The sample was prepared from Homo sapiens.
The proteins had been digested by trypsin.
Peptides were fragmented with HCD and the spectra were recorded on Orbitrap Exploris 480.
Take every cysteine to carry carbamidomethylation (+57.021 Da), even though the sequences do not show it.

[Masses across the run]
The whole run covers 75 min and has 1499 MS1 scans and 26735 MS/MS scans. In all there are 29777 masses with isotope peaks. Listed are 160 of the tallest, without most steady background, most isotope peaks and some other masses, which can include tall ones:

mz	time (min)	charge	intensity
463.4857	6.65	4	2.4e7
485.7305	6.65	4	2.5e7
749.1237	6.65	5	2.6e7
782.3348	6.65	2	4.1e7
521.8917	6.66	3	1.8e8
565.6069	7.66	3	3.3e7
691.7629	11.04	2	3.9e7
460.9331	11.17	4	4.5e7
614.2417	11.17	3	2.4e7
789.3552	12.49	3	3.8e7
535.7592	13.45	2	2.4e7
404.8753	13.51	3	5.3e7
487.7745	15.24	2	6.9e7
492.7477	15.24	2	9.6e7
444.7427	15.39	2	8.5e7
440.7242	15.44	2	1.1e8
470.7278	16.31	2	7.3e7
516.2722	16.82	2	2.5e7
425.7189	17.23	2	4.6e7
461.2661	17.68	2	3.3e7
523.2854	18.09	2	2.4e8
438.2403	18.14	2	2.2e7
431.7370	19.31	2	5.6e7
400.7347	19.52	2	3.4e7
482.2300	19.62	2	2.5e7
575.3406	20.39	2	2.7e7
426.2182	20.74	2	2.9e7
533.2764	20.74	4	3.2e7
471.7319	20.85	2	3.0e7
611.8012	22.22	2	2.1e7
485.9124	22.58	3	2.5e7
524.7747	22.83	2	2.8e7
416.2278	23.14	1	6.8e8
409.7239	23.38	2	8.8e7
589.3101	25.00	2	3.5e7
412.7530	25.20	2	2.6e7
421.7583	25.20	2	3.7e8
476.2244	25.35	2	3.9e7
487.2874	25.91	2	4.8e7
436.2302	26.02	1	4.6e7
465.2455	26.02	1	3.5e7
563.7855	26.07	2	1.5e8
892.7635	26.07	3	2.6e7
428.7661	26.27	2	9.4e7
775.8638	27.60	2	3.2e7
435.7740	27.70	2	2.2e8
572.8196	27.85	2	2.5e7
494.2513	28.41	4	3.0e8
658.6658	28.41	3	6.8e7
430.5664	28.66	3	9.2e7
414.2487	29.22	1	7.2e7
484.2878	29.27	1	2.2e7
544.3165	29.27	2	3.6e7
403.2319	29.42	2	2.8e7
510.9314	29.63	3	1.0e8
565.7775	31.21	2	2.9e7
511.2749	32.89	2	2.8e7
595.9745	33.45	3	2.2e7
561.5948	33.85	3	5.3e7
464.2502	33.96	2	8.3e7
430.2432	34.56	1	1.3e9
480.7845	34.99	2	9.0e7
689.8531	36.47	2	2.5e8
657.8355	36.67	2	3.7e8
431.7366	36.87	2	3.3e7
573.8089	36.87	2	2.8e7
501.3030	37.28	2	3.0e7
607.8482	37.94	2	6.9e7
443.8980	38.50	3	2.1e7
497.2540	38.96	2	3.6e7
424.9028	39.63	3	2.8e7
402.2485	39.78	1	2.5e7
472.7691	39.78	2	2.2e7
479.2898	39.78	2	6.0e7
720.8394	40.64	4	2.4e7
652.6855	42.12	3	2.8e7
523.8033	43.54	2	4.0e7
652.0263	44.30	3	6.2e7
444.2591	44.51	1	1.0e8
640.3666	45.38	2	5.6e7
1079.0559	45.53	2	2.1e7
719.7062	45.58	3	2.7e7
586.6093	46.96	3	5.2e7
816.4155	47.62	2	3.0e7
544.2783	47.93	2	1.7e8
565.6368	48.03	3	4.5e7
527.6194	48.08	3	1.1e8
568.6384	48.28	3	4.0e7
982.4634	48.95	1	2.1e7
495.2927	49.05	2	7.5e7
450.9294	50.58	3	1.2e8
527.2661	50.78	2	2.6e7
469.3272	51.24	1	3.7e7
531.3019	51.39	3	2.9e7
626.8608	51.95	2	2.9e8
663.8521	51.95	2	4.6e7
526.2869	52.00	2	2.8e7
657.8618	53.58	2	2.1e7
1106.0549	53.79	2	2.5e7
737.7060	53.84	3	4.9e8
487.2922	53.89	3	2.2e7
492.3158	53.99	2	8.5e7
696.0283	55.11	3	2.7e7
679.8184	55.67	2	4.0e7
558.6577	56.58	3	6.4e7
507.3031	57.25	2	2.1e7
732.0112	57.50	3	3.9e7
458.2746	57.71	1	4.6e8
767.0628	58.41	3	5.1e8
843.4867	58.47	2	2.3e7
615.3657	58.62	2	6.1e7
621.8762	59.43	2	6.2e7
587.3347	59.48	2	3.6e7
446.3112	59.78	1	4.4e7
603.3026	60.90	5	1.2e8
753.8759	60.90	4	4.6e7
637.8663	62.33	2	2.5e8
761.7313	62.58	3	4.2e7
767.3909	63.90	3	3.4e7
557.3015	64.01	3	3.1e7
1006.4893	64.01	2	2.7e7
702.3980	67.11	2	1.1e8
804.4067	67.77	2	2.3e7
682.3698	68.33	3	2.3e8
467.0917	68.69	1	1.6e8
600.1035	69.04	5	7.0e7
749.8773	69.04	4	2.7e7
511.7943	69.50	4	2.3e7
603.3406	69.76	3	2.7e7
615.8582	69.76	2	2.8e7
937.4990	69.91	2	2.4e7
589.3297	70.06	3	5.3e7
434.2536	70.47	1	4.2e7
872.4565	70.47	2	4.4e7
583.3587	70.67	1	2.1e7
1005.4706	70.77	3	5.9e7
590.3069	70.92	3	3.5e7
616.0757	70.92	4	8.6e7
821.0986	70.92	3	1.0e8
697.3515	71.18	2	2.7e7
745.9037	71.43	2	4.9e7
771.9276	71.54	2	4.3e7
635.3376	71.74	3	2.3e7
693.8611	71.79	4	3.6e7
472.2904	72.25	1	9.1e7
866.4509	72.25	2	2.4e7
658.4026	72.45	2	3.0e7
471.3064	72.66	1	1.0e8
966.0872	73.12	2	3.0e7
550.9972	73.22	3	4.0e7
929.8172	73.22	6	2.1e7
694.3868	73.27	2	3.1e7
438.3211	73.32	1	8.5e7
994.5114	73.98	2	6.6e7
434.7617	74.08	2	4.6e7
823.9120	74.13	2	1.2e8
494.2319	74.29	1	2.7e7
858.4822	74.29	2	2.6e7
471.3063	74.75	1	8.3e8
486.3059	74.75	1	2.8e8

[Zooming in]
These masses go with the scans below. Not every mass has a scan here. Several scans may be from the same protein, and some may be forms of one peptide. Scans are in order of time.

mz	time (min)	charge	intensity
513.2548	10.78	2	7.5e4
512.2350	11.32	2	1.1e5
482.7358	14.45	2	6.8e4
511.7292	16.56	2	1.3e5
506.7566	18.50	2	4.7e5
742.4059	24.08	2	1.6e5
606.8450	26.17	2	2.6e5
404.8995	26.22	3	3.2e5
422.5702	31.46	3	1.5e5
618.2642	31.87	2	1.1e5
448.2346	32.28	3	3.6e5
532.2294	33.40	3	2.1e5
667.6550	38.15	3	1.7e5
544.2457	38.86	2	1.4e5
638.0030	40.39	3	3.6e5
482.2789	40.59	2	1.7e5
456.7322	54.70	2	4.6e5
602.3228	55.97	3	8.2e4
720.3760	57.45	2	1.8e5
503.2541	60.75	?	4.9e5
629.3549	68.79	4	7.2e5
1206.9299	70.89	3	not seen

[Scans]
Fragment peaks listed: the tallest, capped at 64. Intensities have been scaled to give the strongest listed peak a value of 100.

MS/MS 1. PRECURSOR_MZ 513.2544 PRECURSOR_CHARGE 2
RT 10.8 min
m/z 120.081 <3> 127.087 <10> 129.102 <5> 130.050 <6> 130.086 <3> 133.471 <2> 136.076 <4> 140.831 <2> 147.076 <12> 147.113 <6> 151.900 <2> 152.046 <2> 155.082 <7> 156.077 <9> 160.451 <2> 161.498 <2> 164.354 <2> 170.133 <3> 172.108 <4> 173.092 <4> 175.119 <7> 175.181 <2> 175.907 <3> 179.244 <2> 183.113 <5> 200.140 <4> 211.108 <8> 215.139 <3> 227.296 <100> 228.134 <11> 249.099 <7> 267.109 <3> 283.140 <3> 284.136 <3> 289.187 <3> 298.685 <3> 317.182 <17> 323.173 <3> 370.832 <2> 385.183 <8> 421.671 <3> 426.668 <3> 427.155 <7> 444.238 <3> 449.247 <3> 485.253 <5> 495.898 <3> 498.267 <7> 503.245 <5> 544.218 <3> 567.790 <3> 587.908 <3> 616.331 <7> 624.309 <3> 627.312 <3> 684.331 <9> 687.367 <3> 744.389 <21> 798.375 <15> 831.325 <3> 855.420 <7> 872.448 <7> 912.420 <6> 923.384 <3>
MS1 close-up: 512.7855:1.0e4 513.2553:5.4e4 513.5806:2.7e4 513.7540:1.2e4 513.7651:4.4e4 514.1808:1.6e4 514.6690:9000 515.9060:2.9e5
Identified fragments: 156.077 is y1+, 284.136 is y2+, 385.183 is y3+, 498.267 is y4+, 627.312 is y5+, 684.331 is y6+, 798.375 is y7+, 912.420 is y8+, 228.134 is b2+, 267.109 is y2-NH3+, 211.108 is b2-NH3+, 200.140 is a2+
Top candidate: LNNGEITQH
Estimated confidence: secure, 99%

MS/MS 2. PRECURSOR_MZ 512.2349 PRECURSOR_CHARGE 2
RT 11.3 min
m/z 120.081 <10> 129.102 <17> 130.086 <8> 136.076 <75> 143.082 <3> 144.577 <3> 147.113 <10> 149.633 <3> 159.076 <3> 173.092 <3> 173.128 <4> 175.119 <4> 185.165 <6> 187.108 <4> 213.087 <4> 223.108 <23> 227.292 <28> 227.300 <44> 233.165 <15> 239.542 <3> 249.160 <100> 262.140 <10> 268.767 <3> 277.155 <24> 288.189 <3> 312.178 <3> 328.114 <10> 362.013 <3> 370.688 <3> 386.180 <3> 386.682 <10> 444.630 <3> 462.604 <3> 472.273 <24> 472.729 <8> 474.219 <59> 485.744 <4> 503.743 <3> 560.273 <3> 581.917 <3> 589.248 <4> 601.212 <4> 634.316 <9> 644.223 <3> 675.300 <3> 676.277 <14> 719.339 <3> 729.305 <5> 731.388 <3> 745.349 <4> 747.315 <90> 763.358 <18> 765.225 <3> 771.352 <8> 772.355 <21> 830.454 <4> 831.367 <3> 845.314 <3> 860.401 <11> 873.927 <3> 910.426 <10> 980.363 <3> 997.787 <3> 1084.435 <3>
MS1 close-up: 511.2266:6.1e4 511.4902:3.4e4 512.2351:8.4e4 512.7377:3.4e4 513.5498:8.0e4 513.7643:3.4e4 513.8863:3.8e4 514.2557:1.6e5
Identified fragments: 147.113 is y1+, 262.140 is y2+, 474.219 is y4+, 589.248 is y5+, 676.277 is y6+, 747.315 is y7+, 860.401 is y8+, 277.155 is b2+, 129.102 is y1-H2O+, 130.086 is y1-NH3+, 729.305 is y7-H2O+, 249.160 is a2+, 159.076 is int AS, 213.087 is int DP, 328.114 is int DPD, 136.076 is imm. Y
Top candidate: YIASDPDDK
Estimated confidence: secure, 99%

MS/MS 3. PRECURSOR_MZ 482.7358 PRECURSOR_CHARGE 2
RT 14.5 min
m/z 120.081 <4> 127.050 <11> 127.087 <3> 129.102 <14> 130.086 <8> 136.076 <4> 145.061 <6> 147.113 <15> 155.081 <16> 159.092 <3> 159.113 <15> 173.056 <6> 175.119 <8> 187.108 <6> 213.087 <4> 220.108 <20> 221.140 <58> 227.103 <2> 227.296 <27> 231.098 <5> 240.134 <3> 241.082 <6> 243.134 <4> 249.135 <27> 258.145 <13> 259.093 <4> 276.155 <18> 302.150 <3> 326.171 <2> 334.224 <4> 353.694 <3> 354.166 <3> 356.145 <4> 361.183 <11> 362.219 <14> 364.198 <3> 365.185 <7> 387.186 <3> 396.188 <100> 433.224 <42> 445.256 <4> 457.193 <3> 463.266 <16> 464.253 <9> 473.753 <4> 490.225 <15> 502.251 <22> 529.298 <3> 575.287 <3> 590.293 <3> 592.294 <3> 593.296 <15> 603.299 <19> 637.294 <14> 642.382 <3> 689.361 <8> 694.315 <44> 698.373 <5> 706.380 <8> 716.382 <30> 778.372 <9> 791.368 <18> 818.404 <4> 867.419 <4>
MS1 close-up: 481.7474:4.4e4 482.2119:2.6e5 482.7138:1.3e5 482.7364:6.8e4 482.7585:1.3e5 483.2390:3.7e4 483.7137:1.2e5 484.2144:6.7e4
Identified fragments: 147.113 is y1+, 365.185 is y3+, 464.253 is y4+, 593.296 is y5+, 706.380 is y6+, 353.694 is y6++, 259.093 is b2+, 129.102 is y1-H2O+, 130.086 is y1-NH3+, 529.298 is y5-CH4SO+, 575.287 is y5-H2O+, 642.382 is y6-CH4SO+, 818.404 is y7-NH3+, 241.082 is b2-H2O+, 354.166 is b3-H2O+, 231.098 is a2+
Top candidate: EEIEVM(+15.99)AK
Estimated confidence: probable, 90%
Likely also present: GDPGFEGER, 2+, precursor 482.21. Ions: 173.056 is b2+, 175.119 is y1+, 361.183 is y3+, 490.225 is y4+, 637.294 is y5+, 694.315 is y6+, 791.368 is y7+

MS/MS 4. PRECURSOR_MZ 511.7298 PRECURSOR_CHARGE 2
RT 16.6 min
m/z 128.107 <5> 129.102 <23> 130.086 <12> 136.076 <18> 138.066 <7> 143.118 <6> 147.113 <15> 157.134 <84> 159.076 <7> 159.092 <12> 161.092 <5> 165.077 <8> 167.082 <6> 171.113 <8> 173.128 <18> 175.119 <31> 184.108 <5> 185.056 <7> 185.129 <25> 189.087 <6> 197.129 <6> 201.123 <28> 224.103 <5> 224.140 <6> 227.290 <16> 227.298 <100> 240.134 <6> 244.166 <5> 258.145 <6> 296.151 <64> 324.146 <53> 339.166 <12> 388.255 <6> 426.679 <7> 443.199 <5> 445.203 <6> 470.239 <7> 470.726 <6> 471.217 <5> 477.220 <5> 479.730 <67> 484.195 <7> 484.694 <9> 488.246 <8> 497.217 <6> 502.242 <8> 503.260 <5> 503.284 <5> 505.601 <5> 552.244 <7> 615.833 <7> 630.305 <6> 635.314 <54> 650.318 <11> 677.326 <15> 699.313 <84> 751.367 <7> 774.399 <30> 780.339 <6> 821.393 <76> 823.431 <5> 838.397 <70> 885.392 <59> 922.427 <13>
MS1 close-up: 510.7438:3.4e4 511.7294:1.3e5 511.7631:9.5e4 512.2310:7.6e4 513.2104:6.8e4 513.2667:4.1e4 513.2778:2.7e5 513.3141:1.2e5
Identified fragments: 175.119 is y1+, 552.244 is y4+, 699.313 is y5+, 885.392 is y6+, 443.199 is y6++, 324.146 is b2+, 471.217 is b3+, 488.246 is y4-CH4SO+, 635.314 is y5-CH4SO+, 821.393 is y6-CH4SO+, 296.151 is a2+, 479.730 is precursor-CH4SO++, 159.092 is imm. W
Top candidate: HWFTM(+15.99)ER
Estimated confidence: secure, 98%

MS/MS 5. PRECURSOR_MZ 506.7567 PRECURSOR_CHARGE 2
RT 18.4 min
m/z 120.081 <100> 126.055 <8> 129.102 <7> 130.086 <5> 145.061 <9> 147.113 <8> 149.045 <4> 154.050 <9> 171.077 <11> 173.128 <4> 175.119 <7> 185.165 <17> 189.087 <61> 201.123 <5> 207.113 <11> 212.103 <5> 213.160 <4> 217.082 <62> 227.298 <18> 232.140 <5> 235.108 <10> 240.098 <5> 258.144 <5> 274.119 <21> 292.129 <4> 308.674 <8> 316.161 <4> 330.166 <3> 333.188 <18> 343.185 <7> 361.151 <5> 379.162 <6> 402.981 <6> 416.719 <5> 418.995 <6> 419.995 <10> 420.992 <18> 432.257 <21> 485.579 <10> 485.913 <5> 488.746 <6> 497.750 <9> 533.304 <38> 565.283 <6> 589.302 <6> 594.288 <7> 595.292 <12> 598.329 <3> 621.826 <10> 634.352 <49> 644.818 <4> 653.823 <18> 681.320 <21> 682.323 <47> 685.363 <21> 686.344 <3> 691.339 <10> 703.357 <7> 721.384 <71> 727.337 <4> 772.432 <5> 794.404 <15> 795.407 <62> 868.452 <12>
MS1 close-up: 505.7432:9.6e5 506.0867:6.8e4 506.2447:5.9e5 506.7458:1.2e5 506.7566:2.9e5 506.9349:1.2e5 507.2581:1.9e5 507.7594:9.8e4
Identified fragments: 175.119 is y1+, 232.140 is y2+, 333.188 is y3+, 432.257 is y4+, 533.304 is y5+, 634.352 is y6+, 721.384 is y7+, 868.452 is y8+, 145.061 is b2+, 292.129 is b3+, 379.162 is b4+, 316.161 is y3-NH3+, 308.674 is y6-H2O++, 274.119 is b3-H2O+, 361.151 is b4-H2O+, 497.750 is precursor-H2O++, 258.144 is int VTG, 120.081 is imm. F
Top candidate: GSFSTTVTGR
Estimated confidence: secure, 99%

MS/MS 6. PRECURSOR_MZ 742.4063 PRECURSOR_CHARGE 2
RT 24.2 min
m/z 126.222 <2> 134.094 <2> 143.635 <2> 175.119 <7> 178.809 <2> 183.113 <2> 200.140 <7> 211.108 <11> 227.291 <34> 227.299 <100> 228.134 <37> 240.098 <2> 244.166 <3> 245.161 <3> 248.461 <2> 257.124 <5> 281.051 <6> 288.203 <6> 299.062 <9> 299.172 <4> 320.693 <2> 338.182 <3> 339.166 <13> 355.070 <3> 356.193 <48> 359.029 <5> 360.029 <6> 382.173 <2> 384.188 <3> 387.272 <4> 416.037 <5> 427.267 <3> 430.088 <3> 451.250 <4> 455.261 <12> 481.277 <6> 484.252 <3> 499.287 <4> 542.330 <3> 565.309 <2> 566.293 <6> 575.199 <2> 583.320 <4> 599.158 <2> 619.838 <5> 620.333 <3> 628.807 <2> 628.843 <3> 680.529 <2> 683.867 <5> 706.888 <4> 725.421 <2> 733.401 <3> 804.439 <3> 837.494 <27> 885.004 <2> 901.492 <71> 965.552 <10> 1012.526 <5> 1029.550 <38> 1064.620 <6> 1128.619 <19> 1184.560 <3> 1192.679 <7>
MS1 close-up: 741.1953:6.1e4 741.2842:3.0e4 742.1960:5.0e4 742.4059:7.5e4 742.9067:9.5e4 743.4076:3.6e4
Identified fragments: 175.119 is y1+, 288.203 is y2+, 387.272 is y3+, 733.401 is y6+, 804.439 is y7+, 901.492 is y8+, 451.250 is y8++, 1029.550 is y9+, 1128.619 is y10+, 628.843 is y11++, 228.134 is b2+, 356.193 is b3+, 455.261 is b4+, 583.320 is b5+, 837.494 is y8-CH4SO+, 965.552 is y9-CH4SO+, 1012.526 is y9-NH3+, 1064.620 is y10-CH4SO+, 1192.679 is y11-CH4SO+, 620.333 is y11-NH3++, 211.108 is b2-NH3+, 338.182 is b3-H2O+, 339.166 is b3-NH3+, 565.309 is b5-H2O+, 566.293 is b5-NH3+, 200.140 is a2+, 427.267 is a4+, 257.124 is int QQ, 299.172 is int QAV, 484.252 is int QQVQ
Top candidate: VQQVQPAM(+15.99)QAVIR
Estimated confidence: secure, 99%

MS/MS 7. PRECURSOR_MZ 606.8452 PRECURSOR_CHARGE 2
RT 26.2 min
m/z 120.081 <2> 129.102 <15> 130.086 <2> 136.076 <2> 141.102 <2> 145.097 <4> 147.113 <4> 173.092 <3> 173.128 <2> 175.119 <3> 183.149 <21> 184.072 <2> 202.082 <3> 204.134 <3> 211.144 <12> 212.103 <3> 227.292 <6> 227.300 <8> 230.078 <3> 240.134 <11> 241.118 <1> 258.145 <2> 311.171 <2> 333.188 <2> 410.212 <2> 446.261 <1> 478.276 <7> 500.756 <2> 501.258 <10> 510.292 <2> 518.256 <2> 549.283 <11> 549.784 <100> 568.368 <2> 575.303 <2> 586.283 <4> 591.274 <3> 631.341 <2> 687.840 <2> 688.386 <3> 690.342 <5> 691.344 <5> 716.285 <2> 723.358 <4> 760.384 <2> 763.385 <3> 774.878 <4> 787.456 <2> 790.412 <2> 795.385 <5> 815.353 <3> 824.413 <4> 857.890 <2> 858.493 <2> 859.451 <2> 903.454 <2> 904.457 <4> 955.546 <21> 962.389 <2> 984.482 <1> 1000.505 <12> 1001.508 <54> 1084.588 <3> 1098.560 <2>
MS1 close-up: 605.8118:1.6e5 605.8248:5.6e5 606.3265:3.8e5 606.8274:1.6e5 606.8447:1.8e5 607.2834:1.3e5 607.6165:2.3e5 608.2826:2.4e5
Identified fragments: 147.113 is y1+, 204.134 is y2+, 446.261 is y4+, 575.303 is y5+, 688.386 is y6+, 787.456 is y7+, 858.493 is y8+, 955.546 is y9+, 478.276 is y9++, 1084.588 is y10+, 258.145 is b2+, 129.102 is y1-H2O+, 130.086 is y1-NH3+, 240.134 is b2-H2O+, 241.118 is b2-NH3+
Top candidate: KEPAVLELEGK
Estimated confidence: secure, 99%
Likely also present: LPPNVVEESAR, 2+, precursor 605.83. Ions: 175.119 is y1+, 211.144 is b2+, 333.188 is y3+, 591.274 is y5+, 690.342 is y6+, 903.454 is y8+, 1000.505 is y9+

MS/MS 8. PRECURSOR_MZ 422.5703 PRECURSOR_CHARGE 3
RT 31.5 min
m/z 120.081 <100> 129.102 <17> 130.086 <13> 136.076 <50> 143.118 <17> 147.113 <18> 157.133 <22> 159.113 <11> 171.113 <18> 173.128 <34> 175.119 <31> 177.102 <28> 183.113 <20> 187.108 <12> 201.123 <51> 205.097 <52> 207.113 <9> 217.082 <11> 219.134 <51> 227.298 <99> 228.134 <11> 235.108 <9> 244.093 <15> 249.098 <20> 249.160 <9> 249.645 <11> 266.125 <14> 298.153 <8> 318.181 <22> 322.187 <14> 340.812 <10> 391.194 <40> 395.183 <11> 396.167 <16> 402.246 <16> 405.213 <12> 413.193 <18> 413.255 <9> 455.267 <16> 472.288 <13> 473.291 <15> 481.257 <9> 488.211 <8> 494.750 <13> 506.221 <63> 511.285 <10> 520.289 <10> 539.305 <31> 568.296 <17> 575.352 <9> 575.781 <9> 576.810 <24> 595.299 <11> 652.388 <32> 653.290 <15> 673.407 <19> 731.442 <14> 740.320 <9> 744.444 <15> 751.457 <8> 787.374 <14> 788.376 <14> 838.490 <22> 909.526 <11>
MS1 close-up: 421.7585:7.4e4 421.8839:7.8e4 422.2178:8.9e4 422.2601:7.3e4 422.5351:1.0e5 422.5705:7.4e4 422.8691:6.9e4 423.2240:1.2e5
Identified fragments: 175.119 is y1+, 402.246 is y3+, 539.305 is y4+, 652.388 is y5+, 751.457 is y6+, 838.490 is y7+, 909.526 is y8+, 455.267 is y8++, 576.810 is y10++, 228.134 is b2+, 318.181 is y5-NH3++, 568.296 is y10-NH3++
Top candidate: LNEASVLHNLR
Estimated confidence: secure, 99%

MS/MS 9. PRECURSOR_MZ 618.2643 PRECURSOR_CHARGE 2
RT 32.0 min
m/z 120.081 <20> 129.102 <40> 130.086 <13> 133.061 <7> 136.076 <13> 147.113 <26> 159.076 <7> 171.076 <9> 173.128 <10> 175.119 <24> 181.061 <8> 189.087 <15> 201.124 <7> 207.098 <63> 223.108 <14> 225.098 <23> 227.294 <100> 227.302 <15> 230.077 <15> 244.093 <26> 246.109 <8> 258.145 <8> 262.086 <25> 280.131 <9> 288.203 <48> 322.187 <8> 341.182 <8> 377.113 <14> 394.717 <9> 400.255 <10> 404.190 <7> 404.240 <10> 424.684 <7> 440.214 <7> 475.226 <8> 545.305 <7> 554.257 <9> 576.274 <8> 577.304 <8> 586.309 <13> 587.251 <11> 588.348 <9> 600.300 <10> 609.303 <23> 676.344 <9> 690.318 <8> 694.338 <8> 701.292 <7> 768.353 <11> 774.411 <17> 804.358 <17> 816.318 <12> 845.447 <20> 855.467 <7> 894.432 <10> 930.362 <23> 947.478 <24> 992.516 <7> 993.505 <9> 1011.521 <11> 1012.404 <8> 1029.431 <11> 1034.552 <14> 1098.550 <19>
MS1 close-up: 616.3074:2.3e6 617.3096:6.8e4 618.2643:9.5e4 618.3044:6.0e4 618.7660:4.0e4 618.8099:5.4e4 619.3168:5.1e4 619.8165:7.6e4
Identified fragments: 207.098 is y2+, 262.086 is b2+, 377.113 is b3+, 587.251 is b5+, 701.292 is b6+, 816.318 is b7+, 930.362 is b8+, 1029.431 is b9+, 189.087 is y2-H2O+, 1012.404 is b9-NH3+
Top candidate: NM(+15.99)DPLNDNVTS
Estimated confidence: secure, 99%

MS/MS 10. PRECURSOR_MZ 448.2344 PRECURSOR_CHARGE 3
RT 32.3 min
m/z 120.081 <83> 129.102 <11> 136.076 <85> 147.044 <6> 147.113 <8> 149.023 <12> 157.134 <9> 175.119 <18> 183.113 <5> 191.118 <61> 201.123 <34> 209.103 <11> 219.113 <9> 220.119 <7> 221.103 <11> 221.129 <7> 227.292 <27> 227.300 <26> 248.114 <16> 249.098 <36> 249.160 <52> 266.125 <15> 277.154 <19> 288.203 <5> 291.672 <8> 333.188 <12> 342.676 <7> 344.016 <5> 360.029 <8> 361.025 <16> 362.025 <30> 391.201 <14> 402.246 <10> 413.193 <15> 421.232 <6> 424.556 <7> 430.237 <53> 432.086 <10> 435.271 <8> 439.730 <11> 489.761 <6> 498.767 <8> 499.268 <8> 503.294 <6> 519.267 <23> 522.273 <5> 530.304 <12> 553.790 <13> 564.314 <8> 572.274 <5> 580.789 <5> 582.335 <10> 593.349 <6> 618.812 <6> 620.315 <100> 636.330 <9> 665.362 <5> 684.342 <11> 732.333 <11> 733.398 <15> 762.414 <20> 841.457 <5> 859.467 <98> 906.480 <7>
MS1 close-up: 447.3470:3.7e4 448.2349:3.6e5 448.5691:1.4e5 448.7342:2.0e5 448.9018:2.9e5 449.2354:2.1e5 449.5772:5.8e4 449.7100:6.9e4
Identified fragments: 175.119 is y1+, 402.246 is y3+, 530.304 is y4+, 906.480 is y7+, 522.273 is y8++, 219.113 is b4++, 201.123 is a2+, 120.081 is imm. F
Top candidate: DLAHQFTQVQR
Estimated confidence: probable, 90%

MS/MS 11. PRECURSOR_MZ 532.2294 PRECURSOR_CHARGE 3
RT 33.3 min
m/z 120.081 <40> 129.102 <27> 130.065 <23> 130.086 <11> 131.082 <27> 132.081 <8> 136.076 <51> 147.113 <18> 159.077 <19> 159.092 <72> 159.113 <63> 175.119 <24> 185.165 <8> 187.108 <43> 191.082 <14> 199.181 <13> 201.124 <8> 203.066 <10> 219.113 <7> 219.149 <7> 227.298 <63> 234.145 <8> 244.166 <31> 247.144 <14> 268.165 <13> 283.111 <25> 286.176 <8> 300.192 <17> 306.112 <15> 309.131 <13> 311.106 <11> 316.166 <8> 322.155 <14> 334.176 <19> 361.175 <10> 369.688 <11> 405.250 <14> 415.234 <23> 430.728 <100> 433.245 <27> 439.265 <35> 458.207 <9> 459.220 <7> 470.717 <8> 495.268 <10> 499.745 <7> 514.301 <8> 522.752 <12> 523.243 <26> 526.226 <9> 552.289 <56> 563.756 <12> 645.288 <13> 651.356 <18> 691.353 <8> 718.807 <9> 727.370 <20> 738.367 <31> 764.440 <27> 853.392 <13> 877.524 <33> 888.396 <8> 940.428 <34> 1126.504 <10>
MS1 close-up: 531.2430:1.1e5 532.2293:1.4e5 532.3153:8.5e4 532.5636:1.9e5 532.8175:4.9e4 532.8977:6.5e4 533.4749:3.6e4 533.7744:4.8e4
Identified fragments: 147.113 is y1+, 244.166 is y2+, 495.268 is y4+, 552.289 is y5+, 738.367 is y6+, 369.688 is y6++, 853.392 is y7+, 940.428 is y8+, 470.717 is y8++, 1126.504 is y9+, 563.756 is y9++, 645.288 is y10++, 718.807 is y11++, 159.077 is b2+, 306.112 is b3+, 129.102 is y1-H2O+, 130.086 is y1-NH3+, 361.175 is y6-NH3++, 131.082 is a2+, 526.226 is precursor-H2O+++, 309.131 is int GNH, 136.076 is imm. Y, 159.092 is imm. W
Top candidate: GTM(+15.99)YWSDWGNHPK
Estimated confidence: secure, 99%

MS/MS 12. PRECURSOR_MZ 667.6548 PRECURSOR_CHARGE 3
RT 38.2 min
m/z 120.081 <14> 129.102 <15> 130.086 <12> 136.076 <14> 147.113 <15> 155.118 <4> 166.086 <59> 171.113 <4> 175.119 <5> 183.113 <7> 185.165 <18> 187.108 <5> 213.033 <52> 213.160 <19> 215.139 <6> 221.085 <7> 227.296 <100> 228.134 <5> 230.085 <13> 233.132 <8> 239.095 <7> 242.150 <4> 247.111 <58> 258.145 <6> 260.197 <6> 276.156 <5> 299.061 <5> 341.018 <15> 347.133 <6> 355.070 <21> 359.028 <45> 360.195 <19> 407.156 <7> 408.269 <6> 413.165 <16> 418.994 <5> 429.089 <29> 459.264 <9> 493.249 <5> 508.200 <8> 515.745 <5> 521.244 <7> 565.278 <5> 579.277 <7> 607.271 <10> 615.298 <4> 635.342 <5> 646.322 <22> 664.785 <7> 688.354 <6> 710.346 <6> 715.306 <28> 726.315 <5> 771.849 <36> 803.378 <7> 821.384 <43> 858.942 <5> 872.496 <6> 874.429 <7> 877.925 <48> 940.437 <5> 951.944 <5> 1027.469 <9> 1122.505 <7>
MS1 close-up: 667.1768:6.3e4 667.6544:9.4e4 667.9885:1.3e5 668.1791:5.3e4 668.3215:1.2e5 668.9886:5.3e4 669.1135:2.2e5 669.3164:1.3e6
Identified fragments: 147.113 is y1+, 276.156 is y2+, 688.354 is y6+, 803.378 is y7+, 940.437 is y8+, 1027.469 is y9+, 607.271 is y11++, 664.785 is y12++, 715.306 is y13++, 771.849 is y14++, 821.384 is y15++, 877.925 is y16++, 247.111 is b2+, 360.195 is b3+, 459.264 is b4+, 129.102 is y1-H2O+, 130.086 is y1-NH3+, 258.145 is y2-H2O+, 183.113 is b2-CH4SO+, 646.322 is precursor-CH4SO+++
Top candidate: VM(+15.99)IVITDGESHDSPDLEK
Estimated confidence: secure, 99%

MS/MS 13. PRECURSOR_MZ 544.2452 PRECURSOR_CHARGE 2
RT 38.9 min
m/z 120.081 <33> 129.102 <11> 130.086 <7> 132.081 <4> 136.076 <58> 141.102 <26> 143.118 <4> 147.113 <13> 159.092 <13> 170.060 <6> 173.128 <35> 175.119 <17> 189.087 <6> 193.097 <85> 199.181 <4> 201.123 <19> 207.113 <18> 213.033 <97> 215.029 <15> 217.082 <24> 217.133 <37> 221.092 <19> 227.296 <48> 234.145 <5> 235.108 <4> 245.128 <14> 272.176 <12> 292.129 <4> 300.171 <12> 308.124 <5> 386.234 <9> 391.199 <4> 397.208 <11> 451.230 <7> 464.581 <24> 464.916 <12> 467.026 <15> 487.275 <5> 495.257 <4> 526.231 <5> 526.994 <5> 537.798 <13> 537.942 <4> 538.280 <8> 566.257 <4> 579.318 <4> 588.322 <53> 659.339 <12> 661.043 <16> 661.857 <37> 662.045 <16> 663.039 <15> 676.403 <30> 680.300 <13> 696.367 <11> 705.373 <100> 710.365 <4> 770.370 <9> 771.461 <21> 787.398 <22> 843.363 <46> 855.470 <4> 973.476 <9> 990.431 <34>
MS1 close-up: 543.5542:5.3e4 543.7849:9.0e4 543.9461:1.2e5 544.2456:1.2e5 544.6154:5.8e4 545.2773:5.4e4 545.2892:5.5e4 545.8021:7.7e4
Identified fragments: 175.119 is y1+, 451.230 is y3+, 566.257 is y4+, 680.300 is y5+, 843.363 is y6+, 990.431 is y7+, 245.128 is b2+, 217.133 is a2+, 120.081 is imm. F, 136.076 is imm. Y
Top candidate: PFYNDFER
Estimated confidence: probable, 95%

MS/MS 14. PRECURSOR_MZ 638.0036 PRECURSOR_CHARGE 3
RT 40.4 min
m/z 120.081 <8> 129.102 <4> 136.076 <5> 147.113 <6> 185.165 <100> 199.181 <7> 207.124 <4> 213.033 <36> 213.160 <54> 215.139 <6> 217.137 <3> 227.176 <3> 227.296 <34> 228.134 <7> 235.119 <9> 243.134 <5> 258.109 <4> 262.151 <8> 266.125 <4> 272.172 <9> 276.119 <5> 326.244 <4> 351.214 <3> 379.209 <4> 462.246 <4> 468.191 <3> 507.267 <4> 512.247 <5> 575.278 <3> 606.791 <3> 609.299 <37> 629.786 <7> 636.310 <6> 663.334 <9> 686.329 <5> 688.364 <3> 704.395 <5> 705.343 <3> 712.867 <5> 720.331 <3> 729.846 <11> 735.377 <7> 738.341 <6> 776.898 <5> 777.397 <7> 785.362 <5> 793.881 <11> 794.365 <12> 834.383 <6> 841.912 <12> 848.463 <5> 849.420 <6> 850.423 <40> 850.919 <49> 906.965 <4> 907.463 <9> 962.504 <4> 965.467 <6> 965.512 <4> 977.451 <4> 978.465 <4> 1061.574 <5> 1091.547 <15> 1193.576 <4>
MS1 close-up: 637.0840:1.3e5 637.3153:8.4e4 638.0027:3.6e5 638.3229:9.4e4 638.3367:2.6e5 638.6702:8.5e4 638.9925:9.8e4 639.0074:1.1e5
Identified fragments: 276.119 is y2+, 512.247 is y4+, 609.299 is y5+, 738.341 is y6+, 965.467 is y8+, 1193.576 is y10+, 729.846 is y12++, 793.881 is y14++, 850.423 is y15++, 906.965 is y16++, 213.160 is b2+, 326.244 is b3+, 848.463 is b8+, 1061.574 is b10+, 258.109 is y2-H2O+, 720.331 is y6-H2O+, 785.362 is y14-NH3++, 841.912 is y15-NH3++, 185.165 is a2+, 199.181 is int IL-CO, 207.124 is int PH-CO, 215.139 is int LE-CO, 227.176 is int IL, 228.134 is int NL, 235.119 is int PH, 243.134 is int LE, 266.125 is int HQ, 379.209 is int LGAH, 462.246 is int PHVQ, 850.919 is y15++ iso1
Top candidate: VILGAHQEVNLEPHVQE
Estimated confidence: secure, 99%

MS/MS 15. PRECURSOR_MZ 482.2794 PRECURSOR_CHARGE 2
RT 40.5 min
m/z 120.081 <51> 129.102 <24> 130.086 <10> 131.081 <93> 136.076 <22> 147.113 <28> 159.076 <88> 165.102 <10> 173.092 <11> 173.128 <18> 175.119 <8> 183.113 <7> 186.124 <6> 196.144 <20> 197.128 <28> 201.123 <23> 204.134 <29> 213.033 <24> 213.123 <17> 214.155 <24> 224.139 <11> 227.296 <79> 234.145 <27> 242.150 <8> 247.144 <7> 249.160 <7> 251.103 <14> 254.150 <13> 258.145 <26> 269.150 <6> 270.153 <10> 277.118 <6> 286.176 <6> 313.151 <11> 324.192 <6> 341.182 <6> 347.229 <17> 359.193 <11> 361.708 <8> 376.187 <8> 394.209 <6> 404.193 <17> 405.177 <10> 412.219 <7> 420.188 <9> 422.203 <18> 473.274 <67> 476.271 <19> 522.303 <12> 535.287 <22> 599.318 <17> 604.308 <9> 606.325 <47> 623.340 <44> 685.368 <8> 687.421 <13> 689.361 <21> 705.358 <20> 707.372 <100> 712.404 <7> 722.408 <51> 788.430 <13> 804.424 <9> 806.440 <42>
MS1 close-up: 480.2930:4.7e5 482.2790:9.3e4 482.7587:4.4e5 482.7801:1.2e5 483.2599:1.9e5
Identified fragments: 147.113 is y1+, 234.145 is y2+, 347.229 is y3+, 476.271 is y4+, 623.340 is y5+, 722.408 is y6+, 361.708 is y6++, 242.150 is b2+, 129.102 is y1-H2O+, 130.086 is y1-NH3+, 224.139 is b2-H2O+, 324.192 is b3-NH3+, 599.318 is b5-H2O+, 712.404 is b6-H2O+, 214.155 is a2+, 473.274 is precursor-H2O++, 376.187 is int VFE, 120.081 is imm. F
Top candidate: QIVFEISK
Estimated confidence: secure, 99%

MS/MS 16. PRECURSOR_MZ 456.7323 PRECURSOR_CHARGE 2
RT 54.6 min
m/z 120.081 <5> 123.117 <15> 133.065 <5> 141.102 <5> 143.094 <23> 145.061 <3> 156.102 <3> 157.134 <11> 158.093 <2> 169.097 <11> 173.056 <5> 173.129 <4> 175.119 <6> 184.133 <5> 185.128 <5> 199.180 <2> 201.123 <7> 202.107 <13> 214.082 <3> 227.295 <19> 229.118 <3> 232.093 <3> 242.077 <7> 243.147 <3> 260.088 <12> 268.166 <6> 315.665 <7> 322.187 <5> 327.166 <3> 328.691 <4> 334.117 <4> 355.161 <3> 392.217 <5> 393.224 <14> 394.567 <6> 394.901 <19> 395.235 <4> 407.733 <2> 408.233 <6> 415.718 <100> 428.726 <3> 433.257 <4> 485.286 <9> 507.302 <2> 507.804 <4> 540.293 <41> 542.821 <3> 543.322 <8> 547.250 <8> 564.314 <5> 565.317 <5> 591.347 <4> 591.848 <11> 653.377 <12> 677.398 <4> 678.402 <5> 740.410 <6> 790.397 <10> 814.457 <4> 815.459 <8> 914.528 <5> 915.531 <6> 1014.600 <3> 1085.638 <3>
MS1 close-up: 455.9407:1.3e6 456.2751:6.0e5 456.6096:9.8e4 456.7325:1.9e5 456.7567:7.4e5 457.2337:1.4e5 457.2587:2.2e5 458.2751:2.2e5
Identified fragments: 175.119 is y1+, 393.224 is y3+, 540.293 is y4+, 653.377 is y5+, 145.061 is b2+, 260.088 is b3+, 158.093 is y1-NH3+, 242.077 is b3-H2O+, 355.161 is b4-H2O+, 232.093 is a3+, 120.081 is imm. F
Top candidate: GSDLFFAR
Estimated confidence: secure, 98%

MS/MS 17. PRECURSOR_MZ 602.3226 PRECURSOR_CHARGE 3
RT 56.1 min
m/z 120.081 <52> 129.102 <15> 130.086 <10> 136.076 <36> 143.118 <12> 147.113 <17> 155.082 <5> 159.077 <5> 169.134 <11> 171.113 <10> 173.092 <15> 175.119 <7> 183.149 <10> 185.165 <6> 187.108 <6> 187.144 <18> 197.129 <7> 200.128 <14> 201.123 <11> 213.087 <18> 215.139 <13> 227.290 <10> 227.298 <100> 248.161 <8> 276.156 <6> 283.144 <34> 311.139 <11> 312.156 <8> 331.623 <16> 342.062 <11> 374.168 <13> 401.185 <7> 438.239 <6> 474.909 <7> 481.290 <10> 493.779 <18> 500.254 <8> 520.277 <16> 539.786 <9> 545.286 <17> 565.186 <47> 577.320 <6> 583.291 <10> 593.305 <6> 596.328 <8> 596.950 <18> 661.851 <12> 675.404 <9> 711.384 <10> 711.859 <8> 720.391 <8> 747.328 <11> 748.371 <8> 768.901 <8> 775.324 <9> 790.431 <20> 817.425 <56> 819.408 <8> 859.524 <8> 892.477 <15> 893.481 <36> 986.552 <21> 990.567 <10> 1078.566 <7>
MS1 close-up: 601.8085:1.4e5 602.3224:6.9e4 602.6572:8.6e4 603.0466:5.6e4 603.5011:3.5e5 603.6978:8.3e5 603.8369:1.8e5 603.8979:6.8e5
Identified fragments: 147.113 is y1+, 577.320 is y5+, 790.431 is y7+, 986.552 is y9+, 493.779 is y9++, 155.082 is b2+, 401.185 is b4+, 500.254 is b5+, 748.371 is b7+, 819.408 is b8+, 129.102 is y1-H2O+, 130.086 is y1-NH3+, 817.425 is y15-NH3++, 583.291 is b6-H2O+, 120.081 is imm. F
Top candidate: PGM(+15.99)VVTFAPVNVTTEVK
Estimated confidence: favoured, 65%
Other possibilities: P(+15.99)GMVVTFAPVNVTTEVK (outside chance, 35%)
The fragments leave the site open.

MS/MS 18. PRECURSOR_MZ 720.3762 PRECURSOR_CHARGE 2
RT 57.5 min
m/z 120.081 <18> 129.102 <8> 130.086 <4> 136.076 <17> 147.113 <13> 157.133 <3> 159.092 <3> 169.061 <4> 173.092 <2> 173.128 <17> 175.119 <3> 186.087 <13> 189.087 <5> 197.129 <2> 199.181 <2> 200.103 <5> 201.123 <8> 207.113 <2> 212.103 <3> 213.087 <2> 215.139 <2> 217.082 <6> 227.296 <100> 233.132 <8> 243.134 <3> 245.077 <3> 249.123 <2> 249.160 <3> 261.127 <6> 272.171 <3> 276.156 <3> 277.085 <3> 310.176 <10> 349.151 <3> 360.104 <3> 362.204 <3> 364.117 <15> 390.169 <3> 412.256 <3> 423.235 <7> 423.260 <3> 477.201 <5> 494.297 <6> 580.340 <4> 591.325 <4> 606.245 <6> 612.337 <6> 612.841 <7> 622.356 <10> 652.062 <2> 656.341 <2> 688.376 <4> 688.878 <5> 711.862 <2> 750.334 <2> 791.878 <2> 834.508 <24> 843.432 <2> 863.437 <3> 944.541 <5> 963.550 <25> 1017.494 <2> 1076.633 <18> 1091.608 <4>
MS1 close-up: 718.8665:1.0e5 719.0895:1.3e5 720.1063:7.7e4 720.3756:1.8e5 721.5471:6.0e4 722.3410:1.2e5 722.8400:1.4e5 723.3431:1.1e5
Identified fragments: 147.113 is y1+, 310.176 is y2+, 423.260 is y3+, 494.297 is y4+, 622.356 is y5+, 834.508 is y7+, 963.550 is y8+, 1076.633 is y9+, 612.337 is y10++, 217.082 is b2+, 364.117 is b3+, 477.201 is b4+, 606.245 is b5+, 1017.494 is b9+, 129.102 is y1-H2O+, 130.086 is y1-NH3+, 580.340 is y10-CH4SO++, 189.087 is a2+, 688.376 is precursor-CH4SO++, 711.862 is precursor-NH3++, 390.169 is int EM(+15.99)L, 412.256 is int IVQA, 136.076 is imm. Y, 612.841 is y10++ iso1, 688.878 is precursor-CH4SO++ iso1
Top candidate: SEM(+15.99)LEIVQAIYK
Estimated confidence: secure, 99%

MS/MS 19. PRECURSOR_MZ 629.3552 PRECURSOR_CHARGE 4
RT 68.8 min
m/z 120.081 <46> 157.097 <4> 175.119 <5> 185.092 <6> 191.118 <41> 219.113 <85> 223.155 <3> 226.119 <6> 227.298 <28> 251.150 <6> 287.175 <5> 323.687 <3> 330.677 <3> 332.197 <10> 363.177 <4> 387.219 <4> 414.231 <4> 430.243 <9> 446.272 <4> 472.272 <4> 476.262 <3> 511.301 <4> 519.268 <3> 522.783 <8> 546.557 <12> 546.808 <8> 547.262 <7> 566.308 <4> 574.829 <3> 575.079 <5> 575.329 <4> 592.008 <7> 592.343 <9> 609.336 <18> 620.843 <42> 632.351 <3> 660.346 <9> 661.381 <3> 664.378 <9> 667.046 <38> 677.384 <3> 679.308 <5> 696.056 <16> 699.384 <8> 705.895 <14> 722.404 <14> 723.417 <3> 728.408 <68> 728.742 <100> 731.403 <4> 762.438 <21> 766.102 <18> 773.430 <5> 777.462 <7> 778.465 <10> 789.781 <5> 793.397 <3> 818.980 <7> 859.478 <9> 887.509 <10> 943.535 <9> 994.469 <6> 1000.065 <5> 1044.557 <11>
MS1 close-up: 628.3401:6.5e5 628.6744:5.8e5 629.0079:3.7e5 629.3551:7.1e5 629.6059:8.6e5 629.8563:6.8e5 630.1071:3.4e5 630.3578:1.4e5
Identified fragments: 175.119 is y1+, 446.272 is y4+, 609.336 is y5+, 859.478 is y7+, 430.243 is y7++, 1044.557 is y9+, 522.783 is y9++, 620.843 is y11++, 414.231 is y11+++, 677.384 is y12++, 705.895 is y13++, 762.438 is y14++, 818.980 is y15++, 887.509 is y16++, 592.008 is y16+++, 1000.065 is y18++, 667.046 is y18+++, 696.056 is y19+++, 728.408 is y20+++, 546.557 is y20++++, 766.102 is y21+++, 574.829 is y21++++, 789.781 is y22+++, 219.113 is b2+, 332.197 is b3+, 191.118 is a2+, 157.097 is int VG, 185.092 is int PS, 223.155 is int HI-CO, 226.119 is int PQ, 251.150 is int HI, 363.177 is int PQH, 476.262 is int PQHI, 519.268 is int PVGQH, 547.262 is int PSPQH, 632.351 is int PVGQHI, 660.346 is int PSPQHI, 120.081 is imm. F, 546.808 is y20++++ iso1, 575.079 is y21++++ iso1, 575.329 is y21++++ iso2, 592.343 is y16+++ iso1, 728.742 is y20+++ iso1
Top candidate: FALPSPQHILGLPVGQHIYLSAR
Estimated confidence: secure, 99%

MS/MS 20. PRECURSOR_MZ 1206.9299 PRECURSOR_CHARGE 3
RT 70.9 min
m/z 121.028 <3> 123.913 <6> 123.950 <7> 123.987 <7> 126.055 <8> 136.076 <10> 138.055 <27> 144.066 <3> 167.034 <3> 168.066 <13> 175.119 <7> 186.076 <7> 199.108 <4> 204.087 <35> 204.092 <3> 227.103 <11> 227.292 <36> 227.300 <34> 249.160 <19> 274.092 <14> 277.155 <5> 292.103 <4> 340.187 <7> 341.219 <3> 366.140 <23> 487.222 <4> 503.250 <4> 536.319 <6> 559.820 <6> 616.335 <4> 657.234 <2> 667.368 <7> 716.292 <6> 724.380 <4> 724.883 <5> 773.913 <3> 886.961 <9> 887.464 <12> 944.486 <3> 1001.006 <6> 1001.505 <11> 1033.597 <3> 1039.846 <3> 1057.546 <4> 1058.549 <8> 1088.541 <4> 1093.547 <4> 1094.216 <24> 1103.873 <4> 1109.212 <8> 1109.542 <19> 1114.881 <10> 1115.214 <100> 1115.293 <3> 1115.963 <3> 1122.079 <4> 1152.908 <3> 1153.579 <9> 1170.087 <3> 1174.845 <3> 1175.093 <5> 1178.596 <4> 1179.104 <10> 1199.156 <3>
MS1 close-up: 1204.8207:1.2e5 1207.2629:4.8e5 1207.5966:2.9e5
Identified fragments: 175.119 is y1+, 536.319 is y4+, 559.820 is y9++, 724.380 is y12++, 773.913 is y13++, 886.961 is y15++, 1001.006 is y17++, 1057.546 is y18++, 1178.596 is y20++, 1114.881 is y29+++, 277.155 is b2+, 503.250 is b4+, 616.335 is b5+, 1170.087 is y20-NH3++, 249.160 is a2+, 136.076 is imm. Y, 724.883 is y12++ iso1, 887.464 is y15++ iso1, 1001.505 is y17++ iso1, 1179.104 is y20++ iso1
Top candidate: YLPEIM(+15.99)NDGLTNQINNPEVDVDITRPDTFIR
Estimated confidence: probable, 90%

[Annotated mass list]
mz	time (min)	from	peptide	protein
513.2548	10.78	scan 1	LNNGEITQH	C4BPA
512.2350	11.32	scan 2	YIASDPDDK	ITGA11
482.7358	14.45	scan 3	EEIEVM(+15.99)AK	ZMPSTE24
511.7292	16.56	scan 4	HWFTM(+15.99)ER	ATP6AP1
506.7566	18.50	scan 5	GSFSTTVTGR	LPA
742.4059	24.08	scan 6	VQQVQPAM(+15.99)QAVIR	NIBAN2
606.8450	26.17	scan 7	KEPAVLELEGK	CAP1
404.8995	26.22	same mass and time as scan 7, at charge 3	KEPAVLELEGK	CAP1
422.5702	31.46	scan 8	LNEASVLHNLR	MYH11 (or a close relative)
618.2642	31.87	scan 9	NM(+15.99)DPLNDNVTS	MYH11
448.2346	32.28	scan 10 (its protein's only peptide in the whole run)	DLAHQFTQVQR	CD38 (rests on one peptide)
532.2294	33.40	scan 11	GTM(+15.99)YWSDWGNHPK	LRP1
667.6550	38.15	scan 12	VM(+15.99)IVITDGESHDSPDLEK	ITGA11
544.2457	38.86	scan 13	PFYNDFER	ALOX5
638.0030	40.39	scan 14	VILGAHQEVNLEPHVQE	PLG
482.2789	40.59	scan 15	QIVFEISK	ITGA11
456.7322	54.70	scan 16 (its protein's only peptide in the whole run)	GSDLFFAR	POLE (rests on one peptide)
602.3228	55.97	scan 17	PGM(+15.99)VVTFAPVNVTTEVK (site uncertain)	EEF1A1 (or a close relative)
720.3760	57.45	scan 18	SEM(+15.99)LEIVQAIYK	HPCAL1
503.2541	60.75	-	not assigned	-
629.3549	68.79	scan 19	FALPSPQHILGLPVGQHIYLSAR	CYB5R3
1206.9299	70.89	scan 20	YLPEIM(+15.99)NDGLTNQINNPEVDVDITRPDTFIR	GPC6

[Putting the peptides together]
- Scans 2, 12 and 15: 3 peptides of Integrin alpha-11 (ITGA11, Q9UKX5). These scans cover residues 265-282, 319-327 and 1127-1134 of its 1188 residues.
- Scans 8 and 9: 2 peptides of Myosin-11 (MYH11, P35749). These scans cover residues 96-106 and 595-605 of its 1972 residues. 1 of the peptides could also come from a close relative.